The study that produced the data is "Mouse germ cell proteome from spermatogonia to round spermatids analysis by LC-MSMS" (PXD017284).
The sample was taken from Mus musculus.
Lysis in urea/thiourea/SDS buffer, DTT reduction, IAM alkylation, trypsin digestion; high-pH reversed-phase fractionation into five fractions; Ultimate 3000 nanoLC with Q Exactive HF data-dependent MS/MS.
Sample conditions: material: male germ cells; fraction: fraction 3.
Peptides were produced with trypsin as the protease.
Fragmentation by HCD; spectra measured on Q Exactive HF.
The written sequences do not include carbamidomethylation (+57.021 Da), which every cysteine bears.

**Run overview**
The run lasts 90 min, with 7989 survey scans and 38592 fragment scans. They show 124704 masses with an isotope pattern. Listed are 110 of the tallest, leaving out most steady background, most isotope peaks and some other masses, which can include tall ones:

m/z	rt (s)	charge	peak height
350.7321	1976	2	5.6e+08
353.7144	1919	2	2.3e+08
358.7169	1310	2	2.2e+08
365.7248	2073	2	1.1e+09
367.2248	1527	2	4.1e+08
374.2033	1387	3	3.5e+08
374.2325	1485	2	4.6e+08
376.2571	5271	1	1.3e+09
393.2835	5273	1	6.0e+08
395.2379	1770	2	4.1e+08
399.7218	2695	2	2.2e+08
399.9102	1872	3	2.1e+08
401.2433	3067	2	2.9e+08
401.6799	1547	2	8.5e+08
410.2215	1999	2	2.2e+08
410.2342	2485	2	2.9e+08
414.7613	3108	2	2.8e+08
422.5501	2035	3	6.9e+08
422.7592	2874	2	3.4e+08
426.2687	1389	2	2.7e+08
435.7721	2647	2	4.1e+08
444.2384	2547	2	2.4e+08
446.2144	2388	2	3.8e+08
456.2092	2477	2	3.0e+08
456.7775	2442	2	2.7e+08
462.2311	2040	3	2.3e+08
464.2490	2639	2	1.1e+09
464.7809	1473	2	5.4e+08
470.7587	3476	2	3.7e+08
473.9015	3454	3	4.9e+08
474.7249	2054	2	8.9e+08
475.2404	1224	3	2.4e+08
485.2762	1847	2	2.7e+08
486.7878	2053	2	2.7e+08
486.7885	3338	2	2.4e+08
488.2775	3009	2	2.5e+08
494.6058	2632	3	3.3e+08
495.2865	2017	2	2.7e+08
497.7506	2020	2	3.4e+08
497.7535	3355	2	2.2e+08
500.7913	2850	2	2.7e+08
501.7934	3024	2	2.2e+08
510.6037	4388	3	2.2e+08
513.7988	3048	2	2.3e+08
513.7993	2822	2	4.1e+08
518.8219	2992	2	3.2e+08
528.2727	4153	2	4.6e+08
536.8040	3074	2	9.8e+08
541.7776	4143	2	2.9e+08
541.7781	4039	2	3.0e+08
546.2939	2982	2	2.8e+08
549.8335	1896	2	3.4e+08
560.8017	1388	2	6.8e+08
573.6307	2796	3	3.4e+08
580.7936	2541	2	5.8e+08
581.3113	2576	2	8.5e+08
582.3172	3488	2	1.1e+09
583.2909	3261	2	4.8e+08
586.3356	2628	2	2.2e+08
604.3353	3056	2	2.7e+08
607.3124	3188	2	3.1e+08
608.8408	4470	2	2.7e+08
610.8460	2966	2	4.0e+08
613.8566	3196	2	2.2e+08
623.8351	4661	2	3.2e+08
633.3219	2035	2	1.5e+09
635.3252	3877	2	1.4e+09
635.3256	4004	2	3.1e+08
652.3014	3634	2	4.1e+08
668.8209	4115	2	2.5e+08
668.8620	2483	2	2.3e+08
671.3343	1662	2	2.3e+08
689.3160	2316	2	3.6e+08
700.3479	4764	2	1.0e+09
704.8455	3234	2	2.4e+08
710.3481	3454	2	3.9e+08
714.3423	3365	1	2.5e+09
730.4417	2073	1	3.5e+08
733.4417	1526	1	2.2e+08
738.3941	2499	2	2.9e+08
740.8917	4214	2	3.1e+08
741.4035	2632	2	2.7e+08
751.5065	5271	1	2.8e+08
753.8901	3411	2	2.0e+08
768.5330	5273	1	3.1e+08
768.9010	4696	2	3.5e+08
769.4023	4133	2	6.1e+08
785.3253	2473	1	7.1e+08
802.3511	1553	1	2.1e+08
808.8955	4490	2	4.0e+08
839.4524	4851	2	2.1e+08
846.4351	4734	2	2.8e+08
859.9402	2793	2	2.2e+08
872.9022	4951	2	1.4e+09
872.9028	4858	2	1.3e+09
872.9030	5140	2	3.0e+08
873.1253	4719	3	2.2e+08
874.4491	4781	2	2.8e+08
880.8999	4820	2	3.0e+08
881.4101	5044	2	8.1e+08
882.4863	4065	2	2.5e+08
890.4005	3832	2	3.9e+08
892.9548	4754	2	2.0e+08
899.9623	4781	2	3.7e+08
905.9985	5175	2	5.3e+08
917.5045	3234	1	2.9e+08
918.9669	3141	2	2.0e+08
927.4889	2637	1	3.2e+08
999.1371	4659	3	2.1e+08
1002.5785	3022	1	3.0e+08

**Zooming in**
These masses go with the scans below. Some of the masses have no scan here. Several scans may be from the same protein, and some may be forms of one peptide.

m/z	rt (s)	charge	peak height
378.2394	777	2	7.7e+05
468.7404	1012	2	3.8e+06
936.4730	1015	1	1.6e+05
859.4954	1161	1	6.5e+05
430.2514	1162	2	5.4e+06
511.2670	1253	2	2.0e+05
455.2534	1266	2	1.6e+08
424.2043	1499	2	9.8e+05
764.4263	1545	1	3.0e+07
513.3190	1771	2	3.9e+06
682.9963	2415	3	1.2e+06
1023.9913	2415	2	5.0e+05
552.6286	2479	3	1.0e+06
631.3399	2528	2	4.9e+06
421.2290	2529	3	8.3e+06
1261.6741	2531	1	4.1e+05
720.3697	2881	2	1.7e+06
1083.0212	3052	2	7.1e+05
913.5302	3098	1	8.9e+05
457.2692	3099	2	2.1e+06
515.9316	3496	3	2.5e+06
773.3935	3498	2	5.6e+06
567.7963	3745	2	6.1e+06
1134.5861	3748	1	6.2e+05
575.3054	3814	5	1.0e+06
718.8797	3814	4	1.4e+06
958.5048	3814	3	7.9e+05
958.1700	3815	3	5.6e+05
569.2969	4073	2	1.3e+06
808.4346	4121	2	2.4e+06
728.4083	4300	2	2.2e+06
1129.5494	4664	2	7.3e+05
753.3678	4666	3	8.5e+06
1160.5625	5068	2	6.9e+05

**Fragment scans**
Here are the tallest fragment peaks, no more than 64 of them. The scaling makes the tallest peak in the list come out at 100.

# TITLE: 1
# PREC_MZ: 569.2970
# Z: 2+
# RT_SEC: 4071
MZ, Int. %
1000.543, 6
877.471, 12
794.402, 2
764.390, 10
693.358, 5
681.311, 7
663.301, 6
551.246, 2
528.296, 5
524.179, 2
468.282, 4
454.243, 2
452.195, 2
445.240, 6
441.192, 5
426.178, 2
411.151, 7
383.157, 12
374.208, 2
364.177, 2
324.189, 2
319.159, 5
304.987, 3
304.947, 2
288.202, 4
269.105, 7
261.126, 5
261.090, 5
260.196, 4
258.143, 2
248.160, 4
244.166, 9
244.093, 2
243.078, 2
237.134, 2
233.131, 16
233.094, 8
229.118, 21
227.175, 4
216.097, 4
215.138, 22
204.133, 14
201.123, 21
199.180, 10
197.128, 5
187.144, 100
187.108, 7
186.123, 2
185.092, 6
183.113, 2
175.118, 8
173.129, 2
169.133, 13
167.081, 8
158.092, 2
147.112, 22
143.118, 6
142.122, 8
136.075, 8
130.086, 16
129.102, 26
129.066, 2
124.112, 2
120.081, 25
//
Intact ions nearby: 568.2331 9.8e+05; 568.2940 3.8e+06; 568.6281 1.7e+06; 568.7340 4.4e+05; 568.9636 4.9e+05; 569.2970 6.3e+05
Hits:
* M[Oxidation]ILAFEELR | 0.95
Protein: Synaptonemal complex protein 1 (Sycp1, Q62209)
Labelled peaks:
immonium F	120.081
a2+	233.131
y7+	877.471
y6+	764.390
y1+	175.118
b4+	445.240
b2+	261.126
b2-CH4SO+	197.128
y5+	693.358
y2+	288.202
y1-NH3+	158.092
b3+	374.208

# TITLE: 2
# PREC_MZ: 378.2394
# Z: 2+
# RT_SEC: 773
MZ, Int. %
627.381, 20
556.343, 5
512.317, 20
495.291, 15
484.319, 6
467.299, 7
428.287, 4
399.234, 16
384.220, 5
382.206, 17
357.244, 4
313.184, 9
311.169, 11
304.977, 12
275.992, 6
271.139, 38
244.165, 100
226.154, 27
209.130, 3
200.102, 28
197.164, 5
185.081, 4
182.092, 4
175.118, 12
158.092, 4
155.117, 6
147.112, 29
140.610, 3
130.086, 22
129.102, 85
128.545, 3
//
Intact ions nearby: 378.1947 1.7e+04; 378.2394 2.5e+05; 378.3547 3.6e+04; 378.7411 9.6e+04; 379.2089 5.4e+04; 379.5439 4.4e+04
Hits:
* KAQALPK | 0.99
Protein: Adenosine kinase (Adk, P55264)
Labelled peaks:
y2+	244.165
y1-H2O+	129.102
int. AQA	271.139
y1+	147.112
int. AQ	200.102
y2-H2O+	226.154
y1-NH3+	130.086
y6+	627.381
b5+	512.317
b4-NH3+	382.206
b4+	399.234
b5-NH3+	495.291
b3-NH3+	311.169
int. QAL	313.184
a5+	484.319
y5+	556.343
int. AQAL	384.220
y4+	428.287

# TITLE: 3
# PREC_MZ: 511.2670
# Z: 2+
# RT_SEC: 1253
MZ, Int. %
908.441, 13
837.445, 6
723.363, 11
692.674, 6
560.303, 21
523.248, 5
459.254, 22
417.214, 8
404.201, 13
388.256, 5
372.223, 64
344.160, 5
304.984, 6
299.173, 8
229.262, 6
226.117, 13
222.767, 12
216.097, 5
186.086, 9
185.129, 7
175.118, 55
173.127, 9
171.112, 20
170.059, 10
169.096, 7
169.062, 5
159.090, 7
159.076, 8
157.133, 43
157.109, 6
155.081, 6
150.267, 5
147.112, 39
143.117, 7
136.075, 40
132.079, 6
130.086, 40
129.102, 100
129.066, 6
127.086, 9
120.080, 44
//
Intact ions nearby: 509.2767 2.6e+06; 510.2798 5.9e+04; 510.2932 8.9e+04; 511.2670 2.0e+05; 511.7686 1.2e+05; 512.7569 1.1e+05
Hits: not identified

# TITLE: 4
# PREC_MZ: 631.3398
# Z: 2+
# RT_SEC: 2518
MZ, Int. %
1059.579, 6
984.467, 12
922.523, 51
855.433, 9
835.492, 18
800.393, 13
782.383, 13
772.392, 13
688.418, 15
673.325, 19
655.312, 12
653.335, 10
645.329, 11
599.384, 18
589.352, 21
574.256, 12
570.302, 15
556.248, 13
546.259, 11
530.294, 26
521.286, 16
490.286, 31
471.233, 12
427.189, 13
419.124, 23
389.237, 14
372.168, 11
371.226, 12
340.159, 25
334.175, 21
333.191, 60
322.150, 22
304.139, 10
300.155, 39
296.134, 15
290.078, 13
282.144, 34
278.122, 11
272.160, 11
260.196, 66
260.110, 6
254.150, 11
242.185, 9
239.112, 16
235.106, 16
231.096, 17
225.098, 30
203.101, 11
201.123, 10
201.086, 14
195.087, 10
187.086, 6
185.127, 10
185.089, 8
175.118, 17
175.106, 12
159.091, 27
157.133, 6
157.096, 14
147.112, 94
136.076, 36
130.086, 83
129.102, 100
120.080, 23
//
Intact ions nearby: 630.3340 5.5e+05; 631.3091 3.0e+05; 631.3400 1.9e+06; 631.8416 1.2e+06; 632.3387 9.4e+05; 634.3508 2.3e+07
Hits:
* TTHSFVVTELK | 0.99
Protein: Synaptonemal complex protein 1 (Sycp1, Q62209)
Labelled peaks:
y1-H2O+	129.102
y1+	147.112
y1-NH3+	130.086
y2+	260.196
y8+	922.523
y4+	490.286
int. HS	225.098
y9++	530.294
b3+	340.159
immonium F	120.080
b3-H2O+	322.150
y5+	589.352
int. SFV	334.175
b6+	673.325
y7+	835.492
int. TE	231.096
int. TH	239.112
y9-H2O++	521.286
int. SF	235.106
y6+	688.418
y3+	389.237
b5-H2O+	556.248
b4+	427.189
b7+	772.392
y3-H2O+	371.226
b5+	574.256
b6-H2O+	655.312
b9-H2O+	984.467
a2+	175.106
int. HSFV	471.233
a6+	645.329
b2+	203.101
int. VT	201.123
b8-H2O+	855.433
y2-H2O+	242.185
b2-H2O+	185.089
y9+	1059.579

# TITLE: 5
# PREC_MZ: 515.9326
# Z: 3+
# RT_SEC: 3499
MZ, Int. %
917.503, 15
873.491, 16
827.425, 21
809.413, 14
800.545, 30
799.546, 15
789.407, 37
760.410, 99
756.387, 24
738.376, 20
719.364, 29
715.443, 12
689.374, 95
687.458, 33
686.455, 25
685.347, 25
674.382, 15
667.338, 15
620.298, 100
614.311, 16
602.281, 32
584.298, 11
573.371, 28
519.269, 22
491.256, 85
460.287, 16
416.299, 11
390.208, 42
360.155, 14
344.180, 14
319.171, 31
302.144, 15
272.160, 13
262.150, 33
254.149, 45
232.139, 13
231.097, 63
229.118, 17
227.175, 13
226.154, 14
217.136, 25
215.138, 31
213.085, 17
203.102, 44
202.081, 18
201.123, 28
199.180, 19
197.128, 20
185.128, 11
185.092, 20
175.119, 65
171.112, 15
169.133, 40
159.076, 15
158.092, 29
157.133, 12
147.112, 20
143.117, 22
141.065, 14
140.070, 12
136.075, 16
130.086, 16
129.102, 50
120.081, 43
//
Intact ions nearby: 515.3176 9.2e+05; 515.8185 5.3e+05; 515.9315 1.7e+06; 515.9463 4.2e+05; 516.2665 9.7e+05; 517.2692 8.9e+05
Hits:
* TPGTGSLAAAVETASGR | 0.99
Protein: Chronophin (Pdxp, P60487)
Labelled peaks:
y6+	620.298
y5+	491.256
y1+	175.119
int. SLA-H2O	254.149
y4+	390.208
y6-H2O+	602.281
y3+	319.171
y7+	719.364
y1-NH3+	158.092
b8+	685.347
b9+	756.387
b10+	827.425
b9-H2O+	738.376
b7+	614.311
a2+	171.112
b8-H2O+	667.338
y3-NH3+	302.144
b10-H2O+	809.413
y2+	232.139
int. SLA	272.160

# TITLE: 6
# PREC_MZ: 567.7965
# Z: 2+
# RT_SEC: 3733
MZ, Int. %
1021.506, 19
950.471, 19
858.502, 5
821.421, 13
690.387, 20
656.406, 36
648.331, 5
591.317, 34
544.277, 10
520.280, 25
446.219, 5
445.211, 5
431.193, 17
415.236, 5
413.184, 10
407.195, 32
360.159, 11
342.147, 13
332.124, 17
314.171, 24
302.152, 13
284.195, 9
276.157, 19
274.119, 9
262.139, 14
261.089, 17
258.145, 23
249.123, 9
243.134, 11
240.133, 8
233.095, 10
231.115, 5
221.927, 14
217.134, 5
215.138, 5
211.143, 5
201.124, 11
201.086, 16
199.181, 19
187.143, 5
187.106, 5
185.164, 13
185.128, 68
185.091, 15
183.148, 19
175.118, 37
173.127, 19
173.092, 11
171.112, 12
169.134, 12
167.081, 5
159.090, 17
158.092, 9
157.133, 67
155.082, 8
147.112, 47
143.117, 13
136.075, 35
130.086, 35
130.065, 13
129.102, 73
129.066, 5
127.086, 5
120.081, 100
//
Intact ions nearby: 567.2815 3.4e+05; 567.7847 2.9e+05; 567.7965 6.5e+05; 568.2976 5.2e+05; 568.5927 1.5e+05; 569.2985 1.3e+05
Hits:
* IAEMVALMEK | 0.99
Protein: Synaptonemal complex protein 1 (Sycp1, Q62209)
Labelled peaks:
y1-H2O+	129.102
b2+	185.128
a2+	157.133
y1+	147.112
y1-NH3+	130.086
y5+	591.317
y3+	407.195
y4+	520.280
b3+	314.171
y2-H2O+	258.145
y6+	690.387
y2+	276.157
y8+	950.471
y9+	1021.506
int. AEMV	431.193
int. AEM	332.124
y7+	821.421
int. EMV-H2O	342.147
int. MVA	302.152
int. EMV	360.159
b5+	544.277
int. VAL	284.195
int. MVAL	415.236
b4+	445.211

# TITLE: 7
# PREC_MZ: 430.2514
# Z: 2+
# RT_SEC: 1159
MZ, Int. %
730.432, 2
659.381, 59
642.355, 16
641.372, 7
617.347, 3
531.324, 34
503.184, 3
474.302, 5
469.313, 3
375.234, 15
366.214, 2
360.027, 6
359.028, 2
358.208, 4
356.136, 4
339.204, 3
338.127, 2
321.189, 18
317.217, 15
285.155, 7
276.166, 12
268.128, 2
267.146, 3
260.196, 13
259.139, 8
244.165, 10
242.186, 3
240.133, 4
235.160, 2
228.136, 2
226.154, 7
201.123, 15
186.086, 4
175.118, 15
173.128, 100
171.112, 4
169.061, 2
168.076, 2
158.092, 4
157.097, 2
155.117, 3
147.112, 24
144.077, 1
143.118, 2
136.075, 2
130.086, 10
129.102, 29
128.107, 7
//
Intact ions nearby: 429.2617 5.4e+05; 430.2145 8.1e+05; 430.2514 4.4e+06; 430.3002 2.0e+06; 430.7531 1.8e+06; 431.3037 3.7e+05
Hits:
* TVQGVVTR | 0.99
Protein: RNA helicase Mov10l1 (Mov10l1, D3YWG8)
Labelled peaks:
a2+	173.128
y6+	659.381
y5+	531.324
int. GV-CO	129.102
y6-H2O++	321.189
y6-NH3+	642.355
y1+	175.118
y3+	375.234
b2+	201.123
y2+	276.166
y2-NH3+	259.139
int. VQG	285.155
y6-H2O+	641.372
y4+	474.302
y1-NH3+	158.092
int. QG	186.086
y3-NH3+	358.208
int. VQ	228.136
int. GV	157.097

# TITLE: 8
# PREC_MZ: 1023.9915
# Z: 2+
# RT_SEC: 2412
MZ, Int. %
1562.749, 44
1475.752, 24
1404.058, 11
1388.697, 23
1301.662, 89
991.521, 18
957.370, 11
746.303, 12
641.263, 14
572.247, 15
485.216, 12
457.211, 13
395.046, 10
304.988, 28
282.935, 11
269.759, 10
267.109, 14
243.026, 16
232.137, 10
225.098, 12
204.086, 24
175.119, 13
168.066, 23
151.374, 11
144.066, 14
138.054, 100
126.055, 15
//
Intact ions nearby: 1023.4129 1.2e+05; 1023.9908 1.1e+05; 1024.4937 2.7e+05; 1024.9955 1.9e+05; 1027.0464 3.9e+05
Hits:
* FAEHSSSPNVSGSLSSGLQR | 0.90
Protein: RAS protein activator like 2 (Rasal2, E9PW37)
Labelled peaks:
y13+	1301.662
y15+	1475.752
y14+	1388.697
y10+	991.521
b5+	572.247
int. EH	267.109
b6-H2O+	641.263
y1+	175.119
b4+	485.216
int. HS	225.098
b7+	746.303

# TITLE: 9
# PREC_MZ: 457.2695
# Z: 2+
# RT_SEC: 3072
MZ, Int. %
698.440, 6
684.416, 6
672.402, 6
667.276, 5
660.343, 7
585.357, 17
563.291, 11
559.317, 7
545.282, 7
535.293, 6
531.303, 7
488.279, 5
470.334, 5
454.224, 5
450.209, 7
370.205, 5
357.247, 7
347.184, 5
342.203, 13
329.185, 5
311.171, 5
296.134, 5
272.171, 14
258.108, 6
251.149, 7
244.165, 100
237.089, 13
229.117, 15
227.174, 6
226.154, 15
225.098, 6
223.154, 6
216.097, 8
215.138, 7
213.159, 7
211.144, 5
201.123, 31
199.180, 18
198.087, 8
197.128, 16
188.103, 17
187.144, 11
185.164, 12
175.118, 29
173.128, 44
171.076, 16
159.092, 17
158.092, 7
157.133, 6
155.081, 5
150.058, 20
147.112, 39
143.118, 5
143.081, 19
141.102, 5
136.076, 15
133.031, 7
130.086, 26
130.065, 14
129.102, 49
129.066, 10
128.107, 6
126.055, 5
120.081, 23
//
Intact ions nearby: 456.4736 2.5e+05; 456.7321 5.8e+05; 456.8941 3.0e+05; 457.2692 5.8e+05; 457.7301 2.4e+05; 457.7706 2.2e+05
Hits:
* NTIDLLPK | 0.99
Protein: ATP-dependent RNA helicase DDX55 (Ddx55, Q6ZPL9)
Labelled peaks:
y2+	244.165
y1-H2O+	129.102
y1+	147.112
y1-NH3+	130.086
y5+	585.357
a2+	188.103
y2-H2O+	226.154
int. IDL	342.203
b2-H2O+	198.087
b2+	216.097
y3+	357.247
y6+	698.440
y4+	470.334
b3-H2O+	311.171
b3+	329.185

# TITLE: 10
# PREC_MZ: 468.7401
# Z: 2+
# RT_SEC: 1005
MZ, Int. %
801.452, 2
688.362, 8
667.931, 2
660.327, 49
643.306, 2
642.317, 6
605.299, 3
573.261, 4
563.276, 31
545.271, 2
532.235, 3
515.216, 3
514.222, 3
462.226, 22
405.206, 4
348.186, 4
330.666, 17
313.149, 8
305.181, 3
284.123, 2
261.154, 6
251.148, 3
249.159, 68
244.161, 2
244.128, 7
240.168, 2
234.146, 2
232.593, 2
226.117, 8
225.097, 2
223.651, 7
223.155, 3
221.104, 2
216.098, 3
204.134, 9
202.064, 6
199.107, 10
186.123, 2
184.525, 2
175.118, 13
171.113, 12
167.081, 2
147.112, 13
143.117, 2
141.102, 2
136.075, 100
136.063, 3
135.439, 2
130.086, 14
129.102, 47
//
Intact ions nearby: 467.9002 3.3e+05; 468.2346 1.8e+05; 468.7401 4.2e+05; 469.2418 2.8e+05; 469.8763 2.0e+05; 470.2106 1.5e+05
Hits:
* YIPTGGSNK | 0.99
Protein: Synaptonemal complex protein 1 (Sycp1, Q62209)
Labelled peaks:
immonium Y	136.075
a2+	249.159
y7+	660.327
y1-H2O+	129.102
y6+	563.276
y5+	462.226
y7++	330.666
y1-NH3+	130.086
y1+	147.112
int. PT-CO	171.113
int. PT	199.107
int. PTGG	313.149
y2-NH3+	244.128
y7-H2O+	642.317
y2+	261.154
y4+	405.206
y3+	348.186
int. PTGGSN	514.222
int. TGG	216.098
y7-NH3+	643.306

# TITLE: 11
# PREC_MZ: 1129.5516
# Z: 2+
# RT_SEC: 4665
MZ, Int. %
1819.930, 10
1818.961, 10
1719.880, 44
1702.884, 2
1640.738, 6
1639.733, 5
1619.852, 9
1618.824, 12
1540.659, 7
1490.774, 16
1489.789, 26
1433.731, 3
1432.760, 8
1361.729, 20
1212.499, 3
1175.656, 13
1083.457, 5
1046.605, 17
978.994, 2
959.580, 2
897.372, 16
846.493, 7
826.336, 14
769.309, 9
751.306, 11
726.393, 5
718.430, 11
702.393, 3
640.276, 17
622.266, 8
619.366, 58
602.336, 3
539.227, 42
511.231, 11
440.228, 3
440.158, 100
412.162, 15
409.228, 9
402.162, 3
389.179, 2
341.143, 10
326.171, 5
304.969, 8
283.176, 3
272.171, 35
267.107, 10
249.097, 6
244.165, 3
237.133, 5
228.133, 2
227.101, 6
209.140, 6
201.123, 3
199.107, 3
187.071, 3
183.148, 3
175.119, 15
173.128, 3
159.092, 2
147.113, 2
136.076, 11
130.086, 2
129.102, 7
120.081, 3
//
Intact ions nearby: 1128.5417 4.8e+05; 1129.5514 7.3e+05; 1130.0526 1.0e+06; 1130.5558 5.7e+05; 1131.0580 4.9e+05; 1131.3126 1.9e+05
Hits:
* [Acetyl]-MEHVTEGAWESLQVPLHPR | 0.99
Protein: ATP-dependent RNA helicase DDX55 (Ddx55, Q6ZPL9)
Labelled peaks:
b3+	440.158
y5+	619.366
y15+	1719.880
b4+	539.227
y2+	272.171
y13+	1489.789
y11+	1361.729
y9+	1046.605
b5+	640.276
b8+	897.372
a3+	412.162
y1+	175.119
b7+	826.336
y10+	1175.656
y14+	1618.824
a4+	511.231
b6-H2O+	751.306
y6+	718.430
int. EH	267.107
y16+	1818.961
b6+	769.309
y3+	409.228
b5-H2O+	622.266
y12+	1432.760
y7+	846.493
b13+	1540.659
int. HV-CO	209.140
b14+ 13C	1640.738
int. EH-H2O	249.097
b14+	1639.733
int. HV	237.133
b9+	1083.457
b10+	1212.499
int. VT	201.123
y5-NH3+	602.336
int. EG	187.071
int. VT-CO	173.128
y8+	959.580
int. QV	228.133
immonium W	159.092

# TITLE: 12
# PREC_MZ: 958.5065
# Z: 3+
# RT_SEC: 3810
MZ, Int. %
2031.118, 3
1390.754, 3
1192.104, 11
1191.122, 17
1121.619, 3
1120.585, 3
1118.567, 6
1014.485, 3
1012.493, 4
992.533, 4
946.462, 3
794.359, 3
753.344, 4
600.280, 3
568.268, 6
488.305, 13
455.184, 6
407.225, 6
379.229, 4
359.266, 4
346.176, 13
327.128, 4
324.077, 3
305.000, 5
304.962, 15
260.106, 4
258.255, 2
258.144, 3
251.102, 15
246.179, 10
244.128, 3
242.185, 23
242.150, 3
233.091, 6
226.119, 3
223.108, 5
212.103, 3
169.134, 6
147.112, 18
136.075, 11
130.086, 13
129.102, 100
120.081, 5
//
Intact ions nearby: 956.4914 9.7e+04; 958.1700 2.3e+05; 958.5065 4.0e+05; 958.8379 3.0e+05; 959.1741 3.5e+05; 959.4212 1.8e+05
Hits:
* YSLKPNDQILAEDKHKELFDELVK as its M+1 isotope | 0.90
Protein: Adenosine kinase (Adk, P55264)
Labelled peaks:
y1-H2O+	129.102
y1+	147.112
y20++	1191.122
b2+	251.102
b3-H2O+	346.176
y4+	488.305
y1-NH3+	130.086
immonium Y	136.075
y2+	246.179
int. PNDQI	568.268
b2-H2O+	233.091
a2+	223.108
immonium F	120.081
y3+	359.266
int. PND	327.128
y8+	992.533
b8+	946.462

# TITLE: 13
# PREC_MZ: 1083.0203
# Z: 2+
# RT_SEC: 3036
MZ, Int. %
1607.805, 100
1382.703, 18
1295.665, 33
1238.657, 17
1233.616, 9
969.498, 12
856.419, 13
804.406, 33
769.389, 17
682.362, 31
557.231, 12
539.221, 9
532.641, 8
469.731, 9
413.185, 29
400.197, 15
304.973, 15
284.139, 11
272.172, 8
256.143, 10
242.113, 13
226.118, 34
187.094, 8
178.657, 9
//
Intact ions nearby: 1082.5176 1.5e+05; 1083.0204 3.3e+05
Hits:
* SGPWEPQSGPATLSSPANQPR as its M+1 isotope | 0.99
Protein: ER degradation-enhancing alpha-mannosidase-like protein 2 (Edem2, Q8BJT9)
Labelled peaks:
y16+	1607.805
int. PQ	226.118
y13+	1295.665
y16++	804.406
y6+	682.362
y14+	1382.703
y7+	769.389
y12+	1238.657
b3+	242.113
y8+	856.419
b5+	557.231
y9+	969.498
int. PW	284.139
int. PW-CO	256.143
b5-H2O+	539.221
y2+	272.172

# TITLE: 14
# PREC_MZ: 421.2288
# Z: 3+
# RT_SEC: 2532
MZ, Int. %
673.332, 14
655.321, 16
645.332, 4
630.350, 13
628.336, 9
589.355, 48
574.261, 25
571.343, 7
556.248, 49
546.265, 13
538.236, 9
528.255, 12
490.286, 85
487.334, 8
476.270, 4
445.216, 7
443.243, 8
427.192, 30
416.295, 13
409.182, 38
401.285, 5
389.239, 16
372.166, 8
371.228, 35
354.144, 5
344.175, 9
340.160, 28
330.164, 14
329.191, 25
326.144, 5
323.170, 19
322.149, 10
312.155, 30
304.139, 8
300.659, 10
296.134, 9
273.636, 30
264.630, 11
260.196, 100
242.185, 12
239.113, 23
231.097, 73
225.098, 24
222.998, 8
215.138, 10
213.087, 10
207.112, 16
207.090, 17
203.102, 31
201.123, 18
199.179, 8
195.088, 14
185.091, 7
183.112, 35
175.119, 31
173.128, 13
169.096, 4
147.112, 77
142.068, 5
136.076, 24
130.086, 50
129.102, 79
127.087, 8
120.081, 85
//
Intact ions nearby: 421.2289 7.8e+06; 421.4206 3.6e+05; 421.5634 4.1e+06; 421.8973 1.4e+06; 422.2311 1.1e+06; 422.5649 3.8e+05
Same neutral mass as scan 4, at another charge and at about the same time. The peaks in common include scan 4's b4+, b5+, b6+, y1+, y2+, y3+, y4+ and y5+.
Hits:
* TTHSFVVTELK | 0.99
Protein: Synaptonemal complex protein 1 (Sycp1, Q62209)
Labelled peaks:
y2+	260.196
y4+	490.286
immonium F	120.081
y1-H2O+	129.102
y1+	147.112
int. TE	231.097
y1-NH3+	130.086
b5-H2O+	556.248
y5+	589.355
b4-H2O+	409.182
y3-H2O+	371.228
int. VT-H2O	183.112
b2+	203.102
b4+	427.192
int. VTE-H2O	312.155
b3+	340.160
b5+	574.261
int. HS	225.098
int. TH	239.113
int. VT	201.123
y3+	389.239
b6-H2O+	655.321
int. VTE	330.164
b6+	673.332
int. VT-CO	173.128
a5+	546.265
y2-H2O+	242.185
int. TE-H2O	213.087
b3-H2O+	322.149
int. HSF	372.166
b2-H2O+	185.091
y5-H2O+	571.343
int. THS	326.144
a6+	645.332

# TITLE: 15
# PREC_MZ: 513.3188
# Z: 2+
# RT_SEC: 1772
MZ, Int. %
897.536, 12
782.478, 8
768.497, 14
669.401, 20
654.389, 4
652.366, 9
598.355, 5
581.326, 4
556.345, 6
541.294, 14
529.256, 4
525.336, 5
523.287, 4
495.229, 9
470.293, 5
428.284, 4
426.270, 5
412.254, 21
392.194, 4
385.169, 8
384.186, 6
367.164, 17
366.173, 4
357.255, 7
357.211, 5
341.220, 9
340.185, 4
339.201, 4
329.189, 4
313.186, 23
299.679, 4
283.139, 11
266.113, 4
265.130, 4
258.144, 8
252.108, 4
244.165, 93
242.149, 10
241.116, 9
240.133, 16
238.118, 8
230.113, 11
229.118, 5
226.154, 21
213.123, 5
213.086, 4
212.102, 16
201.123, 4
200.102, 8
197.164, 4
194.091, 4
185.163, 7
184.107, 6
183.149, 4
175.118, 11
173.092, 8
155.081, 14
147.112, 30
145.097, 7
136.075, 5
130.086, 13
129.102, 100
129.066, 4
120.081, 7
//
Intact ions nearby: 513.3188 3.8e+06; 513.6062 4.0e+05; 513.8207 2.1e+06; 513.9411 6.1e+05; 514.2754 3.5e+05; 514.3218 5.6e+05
Hits:
* KEVIQALPK | 0.99
Protein: Symplekin (Sympk, Q80X82)
Labelled peaks:
y1-H2O+	129.102
y2+	244.165
y1+	147.112
int. IQA	313.186
int. VIQA	412.254
y2-H2O+	226.154
b6+	669.401
b2-H2O+	240.133
y7+	768.497
y1-NH3+	130.086
y8+	897.536
b2-NH3+	241.116
b6-NH3+	652.366
b2+	258.144
b7+	782.478
y3+	357.255
y5+	556.345
b5+	598.355
b4+	470.293
int. IQAL	426.270
b3+	357.211
b3-NH3+	340.185
y4+	428.284
b3-H2O+	339.201
b5-NH3+	581.326
b5++	299.679

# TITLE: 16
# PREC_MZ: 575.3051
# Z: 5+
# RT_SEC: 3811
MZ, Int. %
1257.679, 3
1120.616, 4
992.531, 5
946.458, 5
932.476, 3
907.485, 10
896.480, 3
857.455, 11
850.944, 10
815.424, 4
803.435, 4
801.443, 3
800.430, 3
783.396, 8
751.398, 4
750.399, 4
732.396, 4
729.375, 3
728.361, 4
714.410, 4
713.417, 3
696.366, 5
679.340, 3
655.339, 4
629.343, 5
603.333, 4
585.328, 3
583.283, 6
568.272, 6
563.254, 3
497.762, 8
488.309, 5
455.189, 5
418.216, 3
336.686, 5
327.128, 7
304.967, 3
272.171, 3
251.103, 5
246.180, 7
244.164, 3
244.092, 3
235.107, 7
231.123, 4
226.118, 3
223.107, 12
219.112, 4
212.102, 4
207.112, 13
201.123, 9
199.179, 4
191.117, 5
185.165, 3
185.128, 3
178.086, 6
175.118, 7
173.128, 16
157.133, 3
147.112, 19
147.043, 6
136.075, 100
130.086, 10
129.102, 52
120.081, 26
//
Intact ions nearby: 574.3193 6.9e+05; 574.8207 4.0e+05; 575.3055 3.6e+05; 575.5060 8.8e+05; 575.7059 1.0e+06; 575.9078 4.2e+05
Hits:
* YSLKPNDQILAEDKHKELFDELVK | 0.99
Protein: Adenosine kinase (Adk, P55264)
Labelled peaks:
immonium Y	136.075
y1-H2O+	129.102
immonium F	120.081
y1+	147.112
int. SL-CO	173.128
a2+	223.107
y1-NH3+	130.086
y14++	850.944
y15++	907.485
int. SL	201.123
y2+	246.180
int. PND	327.128
int. PNDQI	568.272
b2+	251.103
y10++	629.343
y4+	488.309
y8+	992.531
int. PNDQ	455.189
b8+	946.458
int. PN	212.102
y13++	815.424
y9+	1120.616
y5+	603.333
y6-H2O+	732.396
y6+	750.399
y5-H2O+	585.328
int. LA-CO	157.133
int. LA	185.128
int. DQ	244.092
y10+	1257.679
b16-NH3++	932.476

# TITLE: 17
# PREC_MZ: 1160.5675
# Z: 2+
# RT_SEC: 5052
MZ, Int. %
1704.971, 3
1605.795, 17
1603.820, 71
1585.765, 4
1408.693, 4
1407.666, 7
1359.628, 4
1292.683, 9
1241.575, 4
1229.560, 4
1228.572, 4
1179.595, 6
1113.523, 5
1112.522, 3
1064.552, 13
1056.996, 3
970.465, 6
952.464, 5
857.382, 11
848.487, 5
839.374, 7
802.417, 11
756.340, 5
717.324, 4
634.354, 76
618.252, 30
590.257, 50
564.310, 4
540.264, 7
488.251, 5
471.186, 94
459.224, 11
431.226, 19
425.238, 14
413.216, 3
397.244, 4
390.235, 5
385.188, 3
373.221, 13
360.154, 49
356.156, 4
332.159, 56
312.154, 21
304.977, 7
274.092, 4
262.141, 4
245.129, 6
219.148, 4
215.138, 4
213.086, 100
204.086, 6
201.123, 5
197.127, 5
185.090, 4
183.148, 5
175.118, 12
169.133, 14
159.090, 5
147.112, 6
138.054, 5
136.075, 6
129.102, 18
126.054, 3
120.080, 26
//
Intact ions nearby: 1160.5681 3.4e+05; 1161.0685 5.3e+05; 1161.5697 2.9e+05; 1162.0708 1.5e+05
Hits:
* [Gln->pyro-Glu]-QFPDFVPVDIDTDTIPFKDK | 0.99
Protein: ATP-dependent RNA helicase DDX55 (Ddx55, Q6ZPL9)
Labelled peaks:
b4+	471.186
y5+	634.354
y14+	1603.820
a5+	590.257
int. FPD	360.154
b5+	618.252
immonium F	120.080
int. PVD	312.154
y1-H2O+	129.102
int. PVDI	425.238
int. PFK	373.221
y9+	1064.552
y14++	802.417
int. PDFV	459.224
y11+	1292.683
int. PVDID	540.264
y10+	1179.595
y1+	147.112
int. PFKD	488.251
y3+	390.235
y7+	848.487
b3+	356.156
y2+	262.141
b6+	717.324

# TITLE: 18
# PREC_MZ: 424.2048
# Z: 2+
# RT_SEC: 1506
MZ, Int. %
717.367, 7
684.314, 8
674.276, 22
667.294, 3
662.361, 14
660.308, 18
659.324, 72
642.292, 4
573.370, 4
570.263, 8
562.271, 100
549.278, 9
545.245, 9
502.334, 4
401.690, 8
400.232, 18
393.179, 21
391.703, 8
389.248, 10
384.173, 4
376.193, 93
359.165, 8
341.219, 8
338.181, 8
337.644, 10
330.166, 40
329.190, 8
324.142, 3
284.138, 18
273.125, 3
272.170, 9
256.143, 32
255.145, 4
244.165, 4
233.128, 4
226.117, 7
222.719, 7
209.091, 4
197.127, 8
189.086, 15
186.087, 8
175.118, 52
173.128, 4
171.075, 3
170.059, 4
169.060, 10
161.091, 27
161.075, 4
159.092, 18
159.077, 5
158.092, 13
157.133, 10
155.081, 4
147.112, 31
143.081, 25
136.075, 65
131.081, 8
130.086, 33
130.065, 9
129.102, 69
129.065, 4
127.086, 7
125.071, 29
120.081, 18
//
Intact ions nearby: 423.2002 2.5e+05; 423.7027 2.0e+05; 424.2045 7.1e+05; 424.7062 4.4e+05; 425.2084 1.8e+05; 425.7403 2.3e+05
Hits:
* STPWGGSR | 0.98
Protein: Nucleoporin NUP42 (Nup42, Q8CIC2)
Labelled peaks:
y5+	562.271
y4+	376.193
y6+	659.324
y1+	175.118
y6++	330.166
int. PW-CO	256.143
a2+	161.091
immonium W	159.092
int. PW	284.138
b2+	189.086
y1-NH3+	158.092
y5-NH3+	545.245
y4-NH3+	359.165
y6-NH3+	642.292
b2-H2O+	171.075
y5-NH3++	273.125

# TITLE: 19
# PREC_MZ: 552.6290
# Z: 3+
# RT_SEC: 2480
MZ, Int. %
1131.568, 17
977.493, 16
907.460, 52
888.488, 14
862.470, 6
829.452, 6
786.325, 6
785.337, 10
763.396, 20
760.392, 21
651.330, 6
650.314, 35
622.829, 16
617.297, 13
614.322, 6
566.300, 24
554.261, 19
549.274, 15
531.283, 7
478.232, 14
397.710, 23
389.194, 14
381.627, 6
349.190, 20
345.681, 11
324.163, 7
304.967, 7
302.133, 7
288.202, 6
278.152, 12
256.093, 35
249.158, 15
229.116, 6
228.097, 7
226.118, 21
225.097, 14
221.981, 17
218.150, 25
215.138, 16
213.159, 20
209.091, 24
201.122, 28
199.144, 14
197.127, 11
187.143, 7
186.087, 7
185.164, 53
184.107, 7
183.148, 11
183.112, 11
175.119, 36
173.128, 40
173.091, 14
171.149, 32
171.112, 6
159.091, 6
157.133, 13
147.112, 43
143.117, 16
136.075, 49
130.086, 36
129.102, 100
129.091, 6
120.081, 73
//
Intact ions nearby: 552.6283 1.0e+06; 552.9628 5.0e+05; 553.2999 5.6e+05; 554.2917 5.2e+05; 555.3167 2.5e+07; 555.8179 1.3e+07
Hits:
* NKVSHIDVITAEMAK | 0.99
Protein: Structural maintenance of chromosomes protein 3 (Smc3, Q9CW03)
Labelled peaks:
y1-H2O+	129.102
y1+	147.112
y1-NH3+	130.086
y6+	650.314
y2-NH3+	201.122
y2+	218.150
b5+	566.300
b7++	397.710
b2-NH3+	226.118
y3+	349.190
y7+	763.396
y9+	977.493
y5+	549.274
b7-NH3++	389.194
y4+	478.232
int. VSH	324.163
int. TAE	302.133
y8+	862.470
y11++	614.322

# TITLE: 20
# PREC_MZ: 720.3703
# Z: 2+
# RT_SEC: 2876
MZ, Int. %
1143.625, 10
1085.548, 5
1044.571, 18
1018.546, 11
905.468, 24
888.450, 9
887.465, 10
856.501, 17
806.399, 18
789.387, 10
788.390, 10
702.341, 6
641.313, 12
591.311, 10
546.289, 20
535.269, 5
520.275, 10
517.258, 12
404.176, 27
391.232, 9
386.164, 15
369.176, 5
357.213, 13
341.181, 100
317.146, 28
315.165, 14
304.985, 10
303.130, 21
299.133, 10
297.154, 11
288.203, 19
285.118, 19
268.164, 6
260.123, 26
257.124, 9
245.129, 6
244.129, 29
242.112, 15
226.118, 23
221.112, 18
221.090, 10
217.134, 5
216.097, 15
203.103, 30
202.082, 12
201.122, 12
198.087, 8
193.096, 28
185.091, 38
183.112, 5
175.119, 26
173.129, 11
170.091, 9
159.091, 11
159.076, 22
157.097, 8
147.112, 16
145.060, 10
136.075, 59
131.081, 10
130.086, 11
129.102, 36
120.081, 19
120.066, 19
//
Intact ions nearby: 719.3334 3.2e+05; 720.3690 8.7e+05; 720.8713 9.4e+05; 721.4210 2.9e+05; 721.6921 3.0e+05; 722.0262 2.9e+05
Hits:
* KDLYANTVLSGGTT | 0.99
Protein: Actin, cytoplasmic 2 (Actg1, P63260) (or a close relative)
Labelled peaks:
immonium Y	136.075
y2-H2O+	203.103
b2+	244.129
y4-H2O+	317.146
y5-H2O+	404.176
y3-H2O+	260.123
b8+	905.468
b2-H2O+	226.118
int. SGGT	303.130
y1+	120.066
b7+	806.399
y2+	221.112
int. GGT	216.097
int. NTV	315.165
b3+	357.213
int. SGG	202.082
y6-H2O+	517.258
int. NTV-H2O	297.154
b9+	1018.546
b4+	520.275
b8-H2O+	887.465
b5+	591.311
b7-NH3+	789.387
b7-H2O+	788.390
b8-NH3+	888.450
int. GGT-H2O	198.087
y6+	535.269

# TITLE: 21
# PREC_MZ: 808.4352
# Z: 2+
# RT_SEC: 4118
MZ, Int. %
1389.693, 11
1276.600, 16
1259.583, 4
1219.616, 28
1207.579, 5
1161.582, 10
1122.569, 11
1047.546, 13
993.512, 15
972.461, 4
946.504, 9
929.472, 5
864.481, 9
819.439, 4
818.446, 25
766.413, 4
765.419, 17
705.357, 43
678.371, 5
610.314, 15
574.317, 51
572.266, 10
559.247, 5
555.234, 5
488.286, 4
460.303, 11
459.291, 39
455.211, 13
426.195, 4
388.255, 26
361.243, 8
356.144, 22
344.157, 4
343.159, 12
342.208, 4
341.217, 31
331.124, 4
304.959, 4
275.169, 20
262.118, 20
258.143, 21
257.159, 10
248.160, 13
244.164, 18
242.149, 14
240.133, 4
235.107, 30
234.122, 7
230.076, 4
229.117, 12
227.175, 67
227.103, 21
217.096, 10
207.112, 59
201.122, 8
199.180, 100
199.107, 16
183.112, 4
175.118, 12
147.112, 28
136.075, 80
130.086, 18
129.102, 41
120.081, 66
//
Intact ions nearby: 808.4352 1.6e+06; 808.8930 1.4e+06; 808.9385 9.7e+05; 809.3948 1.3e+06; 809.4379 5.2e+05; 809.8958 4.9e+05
Hits:
* LLLDNTQIMN[Deamidated]ALQK | 0.99
Protein: Origin recognition complex subunit 4 (Orc4, O88708)
Labelled peaks:
a2+	199.180
b2+	227.175
y5+	574.317
y6+	705.357
y1-H2O+	129.102
y4+	459.291
y1+	147.112
y3+	388.255
y7+	818.446
y2-NH3+	258.143
y2+	275.169
y1-NH3+	130.086
y11+	1276.600
int. QI	242.149
y9+	1047.546
int. LD	229.117
int. LDN	343.159
y12+	1389.693
y10+	1161.582
y2-H2O+	257.159
y8+	946.504
int. LD-CO	201.122
y8-NH3+	929.472
int. NTQ	344.157
int. DNT	331.124
int. DN	230.076
y11-NH3+	1259.583

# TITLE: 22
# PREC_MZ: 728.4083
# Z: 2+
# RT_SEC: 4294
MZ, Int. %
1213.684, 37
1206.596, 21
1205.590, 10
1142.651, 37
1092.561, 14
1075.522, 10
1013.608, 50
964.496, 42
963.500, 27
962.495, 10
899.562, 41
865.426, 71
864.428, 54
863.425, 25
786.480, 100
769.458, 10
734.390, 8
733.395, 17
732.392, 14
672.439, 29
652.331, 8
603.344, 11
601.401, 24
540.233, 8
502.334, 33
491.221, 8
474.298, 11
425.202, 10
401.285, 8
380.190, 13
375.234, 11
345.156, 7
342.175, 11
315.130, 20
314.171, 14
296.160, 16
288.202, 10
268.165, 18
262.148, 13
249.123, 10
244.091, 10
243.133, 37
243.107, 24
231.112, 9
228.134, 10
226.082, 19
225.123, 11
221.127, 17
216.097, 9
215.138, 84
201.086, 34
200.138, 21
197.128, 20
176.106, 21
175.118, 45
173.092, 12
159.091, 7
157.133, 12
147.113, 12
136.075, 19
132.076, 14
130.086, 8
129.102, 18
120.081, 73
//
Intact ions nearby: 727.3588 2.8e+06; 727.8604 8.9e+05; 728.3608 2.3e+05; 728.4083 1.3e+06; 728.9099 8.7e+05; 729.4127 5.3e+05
Hits:
* ELAENINAVTLLR | 0.99
Protein: Golgin subfamily A member 4 (Golga4, Q91VW5)
Labelled peaks:
y7+	786.480
a2+	215.138
y9+	1013.608
y1+	175.118
y8+	899.562
b2+	243.133
y10+	1142.651
y11+	1213.684
int. AE	201.086
y4+	502.334
y6+	672.439
y5+	601.401
int. NI-CO	200.138
int. AEN	315.130
int. EN-H2O	226.082
b3-H2O+	296.160
b3+	314.171
int. AE-CO	173.092
int. NIN	342.175
b2-H2O+	225.123
b4-H2O+	425.202
int. EN	244.091
int. NI	228.134
y7-NH3+	769.458
y2+	288.202
int. EN-CO	216.097
b6-H2O+	652.331
b5-NH3+	540.233
y3+	401.285
Apparently also in the isolation window: FTNQVMEEVLSR (2+, m/z 726.86): b2+ 249.123, y2+ 262.148, y3+ 375.234, b4+ 491.221, y5+ 603.344, y7+ 863.425, y8+ 962.495

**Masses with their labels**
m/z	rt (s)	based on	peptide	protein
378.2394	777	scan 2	KAQALPK	Adk
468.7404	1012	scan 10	YIPTGGSNK	Sycp1
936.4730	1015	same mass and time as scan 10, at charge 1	YIPTGGSNK	Sycp1
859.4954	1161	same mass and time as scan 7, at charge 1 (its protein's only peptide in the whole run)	TVQGVVTR	Mov10l1 (rests on one peptide)
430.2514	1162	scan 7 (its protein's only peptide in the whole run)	TVQGVVTR	Mov10l1 (rests on one peptide)
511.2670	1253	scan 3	no label	-
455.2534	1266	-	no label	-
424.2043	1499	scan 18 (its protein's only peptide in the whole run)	STPWGGSR	Nup42 (rests on one peptide)
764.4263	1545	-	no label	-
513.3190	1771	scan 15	KEVIQALPK	Sympk
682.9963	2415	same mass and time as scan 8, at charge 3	FAEHSSSPNVSGSLSSGLQR	Rasal2
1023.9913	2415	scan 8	FAEHSSSPNVSGSLSSGLQR	Rasal2
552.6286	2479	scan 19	NKVSHIDVITAEMAK	Smc3
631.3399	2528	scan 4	TTHSFVVTELK	Sycp1
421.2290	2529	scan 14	TTHSFVVTELK	Sycp1
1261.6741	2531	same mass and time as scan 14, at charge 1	TTHSFVVTELK	Sycp1
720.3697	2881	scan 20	KDLYANTVLSGGTT	Actg1 (or a close relative)
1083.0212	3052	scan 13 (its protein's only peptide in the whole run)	SGPWEPQSGPATLSSPANQPR as its M+1 isotope	Edem2 (rests on one peptide)
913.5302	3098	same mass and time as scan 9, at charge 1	NTIDLLPK	Ddx55
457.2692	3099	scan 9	NTIDLLPK	Ddx55
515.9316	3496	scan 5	TPGTGSLAAAVETASGR	Pdxp
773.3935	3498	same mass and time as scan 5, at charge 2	TPGTGSLAAAVETASGR	Pdxp
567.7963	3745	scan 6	IAEMVALMEK	Sycp1
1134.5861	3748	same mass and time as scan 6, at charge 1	IAEMVALMEK	Sycp1
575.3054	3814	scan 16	YSLKPNDQILAEDKHKELFDELVK	Adk
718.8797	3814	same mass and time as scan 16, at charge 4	YSLKPNDQILAEDKHKELFDELVK	Adk
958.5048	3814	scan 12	YSLKPNDQILAEDKHKELFDELVK as its M+1 isotope	Adk
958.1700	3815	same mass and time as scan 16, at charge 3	YSLKPNDQILAEDKHKELFDELVK	Adk
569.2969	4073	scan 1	M[Oxidation]ILAFEELR	Sycp1
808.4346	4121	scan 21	LLLDNTQIMN[Deamidated]ALQK	Orc4
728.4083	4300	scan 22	ELAENINAVTLLR	Golga4
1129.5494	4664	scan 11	[Acetyl]-MEHVTEGAWESLQVPLHPR	Ddx55
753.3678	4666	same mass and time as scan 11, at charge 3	[Acetyl]-MEHVTEGAWESLQVPLHPR	Ddx55
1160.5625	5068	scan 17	[Gln->pyro-Glu]-QFPDFVPVDIDTDTIPFKDK	Ddx55

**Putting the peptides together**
- Scans 1, 4, 6, 10 and 14: 4 peptides of Synaptonemal complex protein 1 (Sycp1, Q62209). These scans cover residues 218-226, 368-378, 725-734 and 890-898 of its 993 residues.
- Scans 2, 12 and 16: 2 peptides of Adenosine kinase (Adk, P55264). These scans cover residues 47-70 and 263-269 of its 361 residues.
- Scans 9, 11 and 17: 3 peptides of ATP-dependent RNA helicase DDX55 (Ddx55, Q6ZPL9). These scans cover residues 1-19, 399-406 and 470-489 of its 600 residues.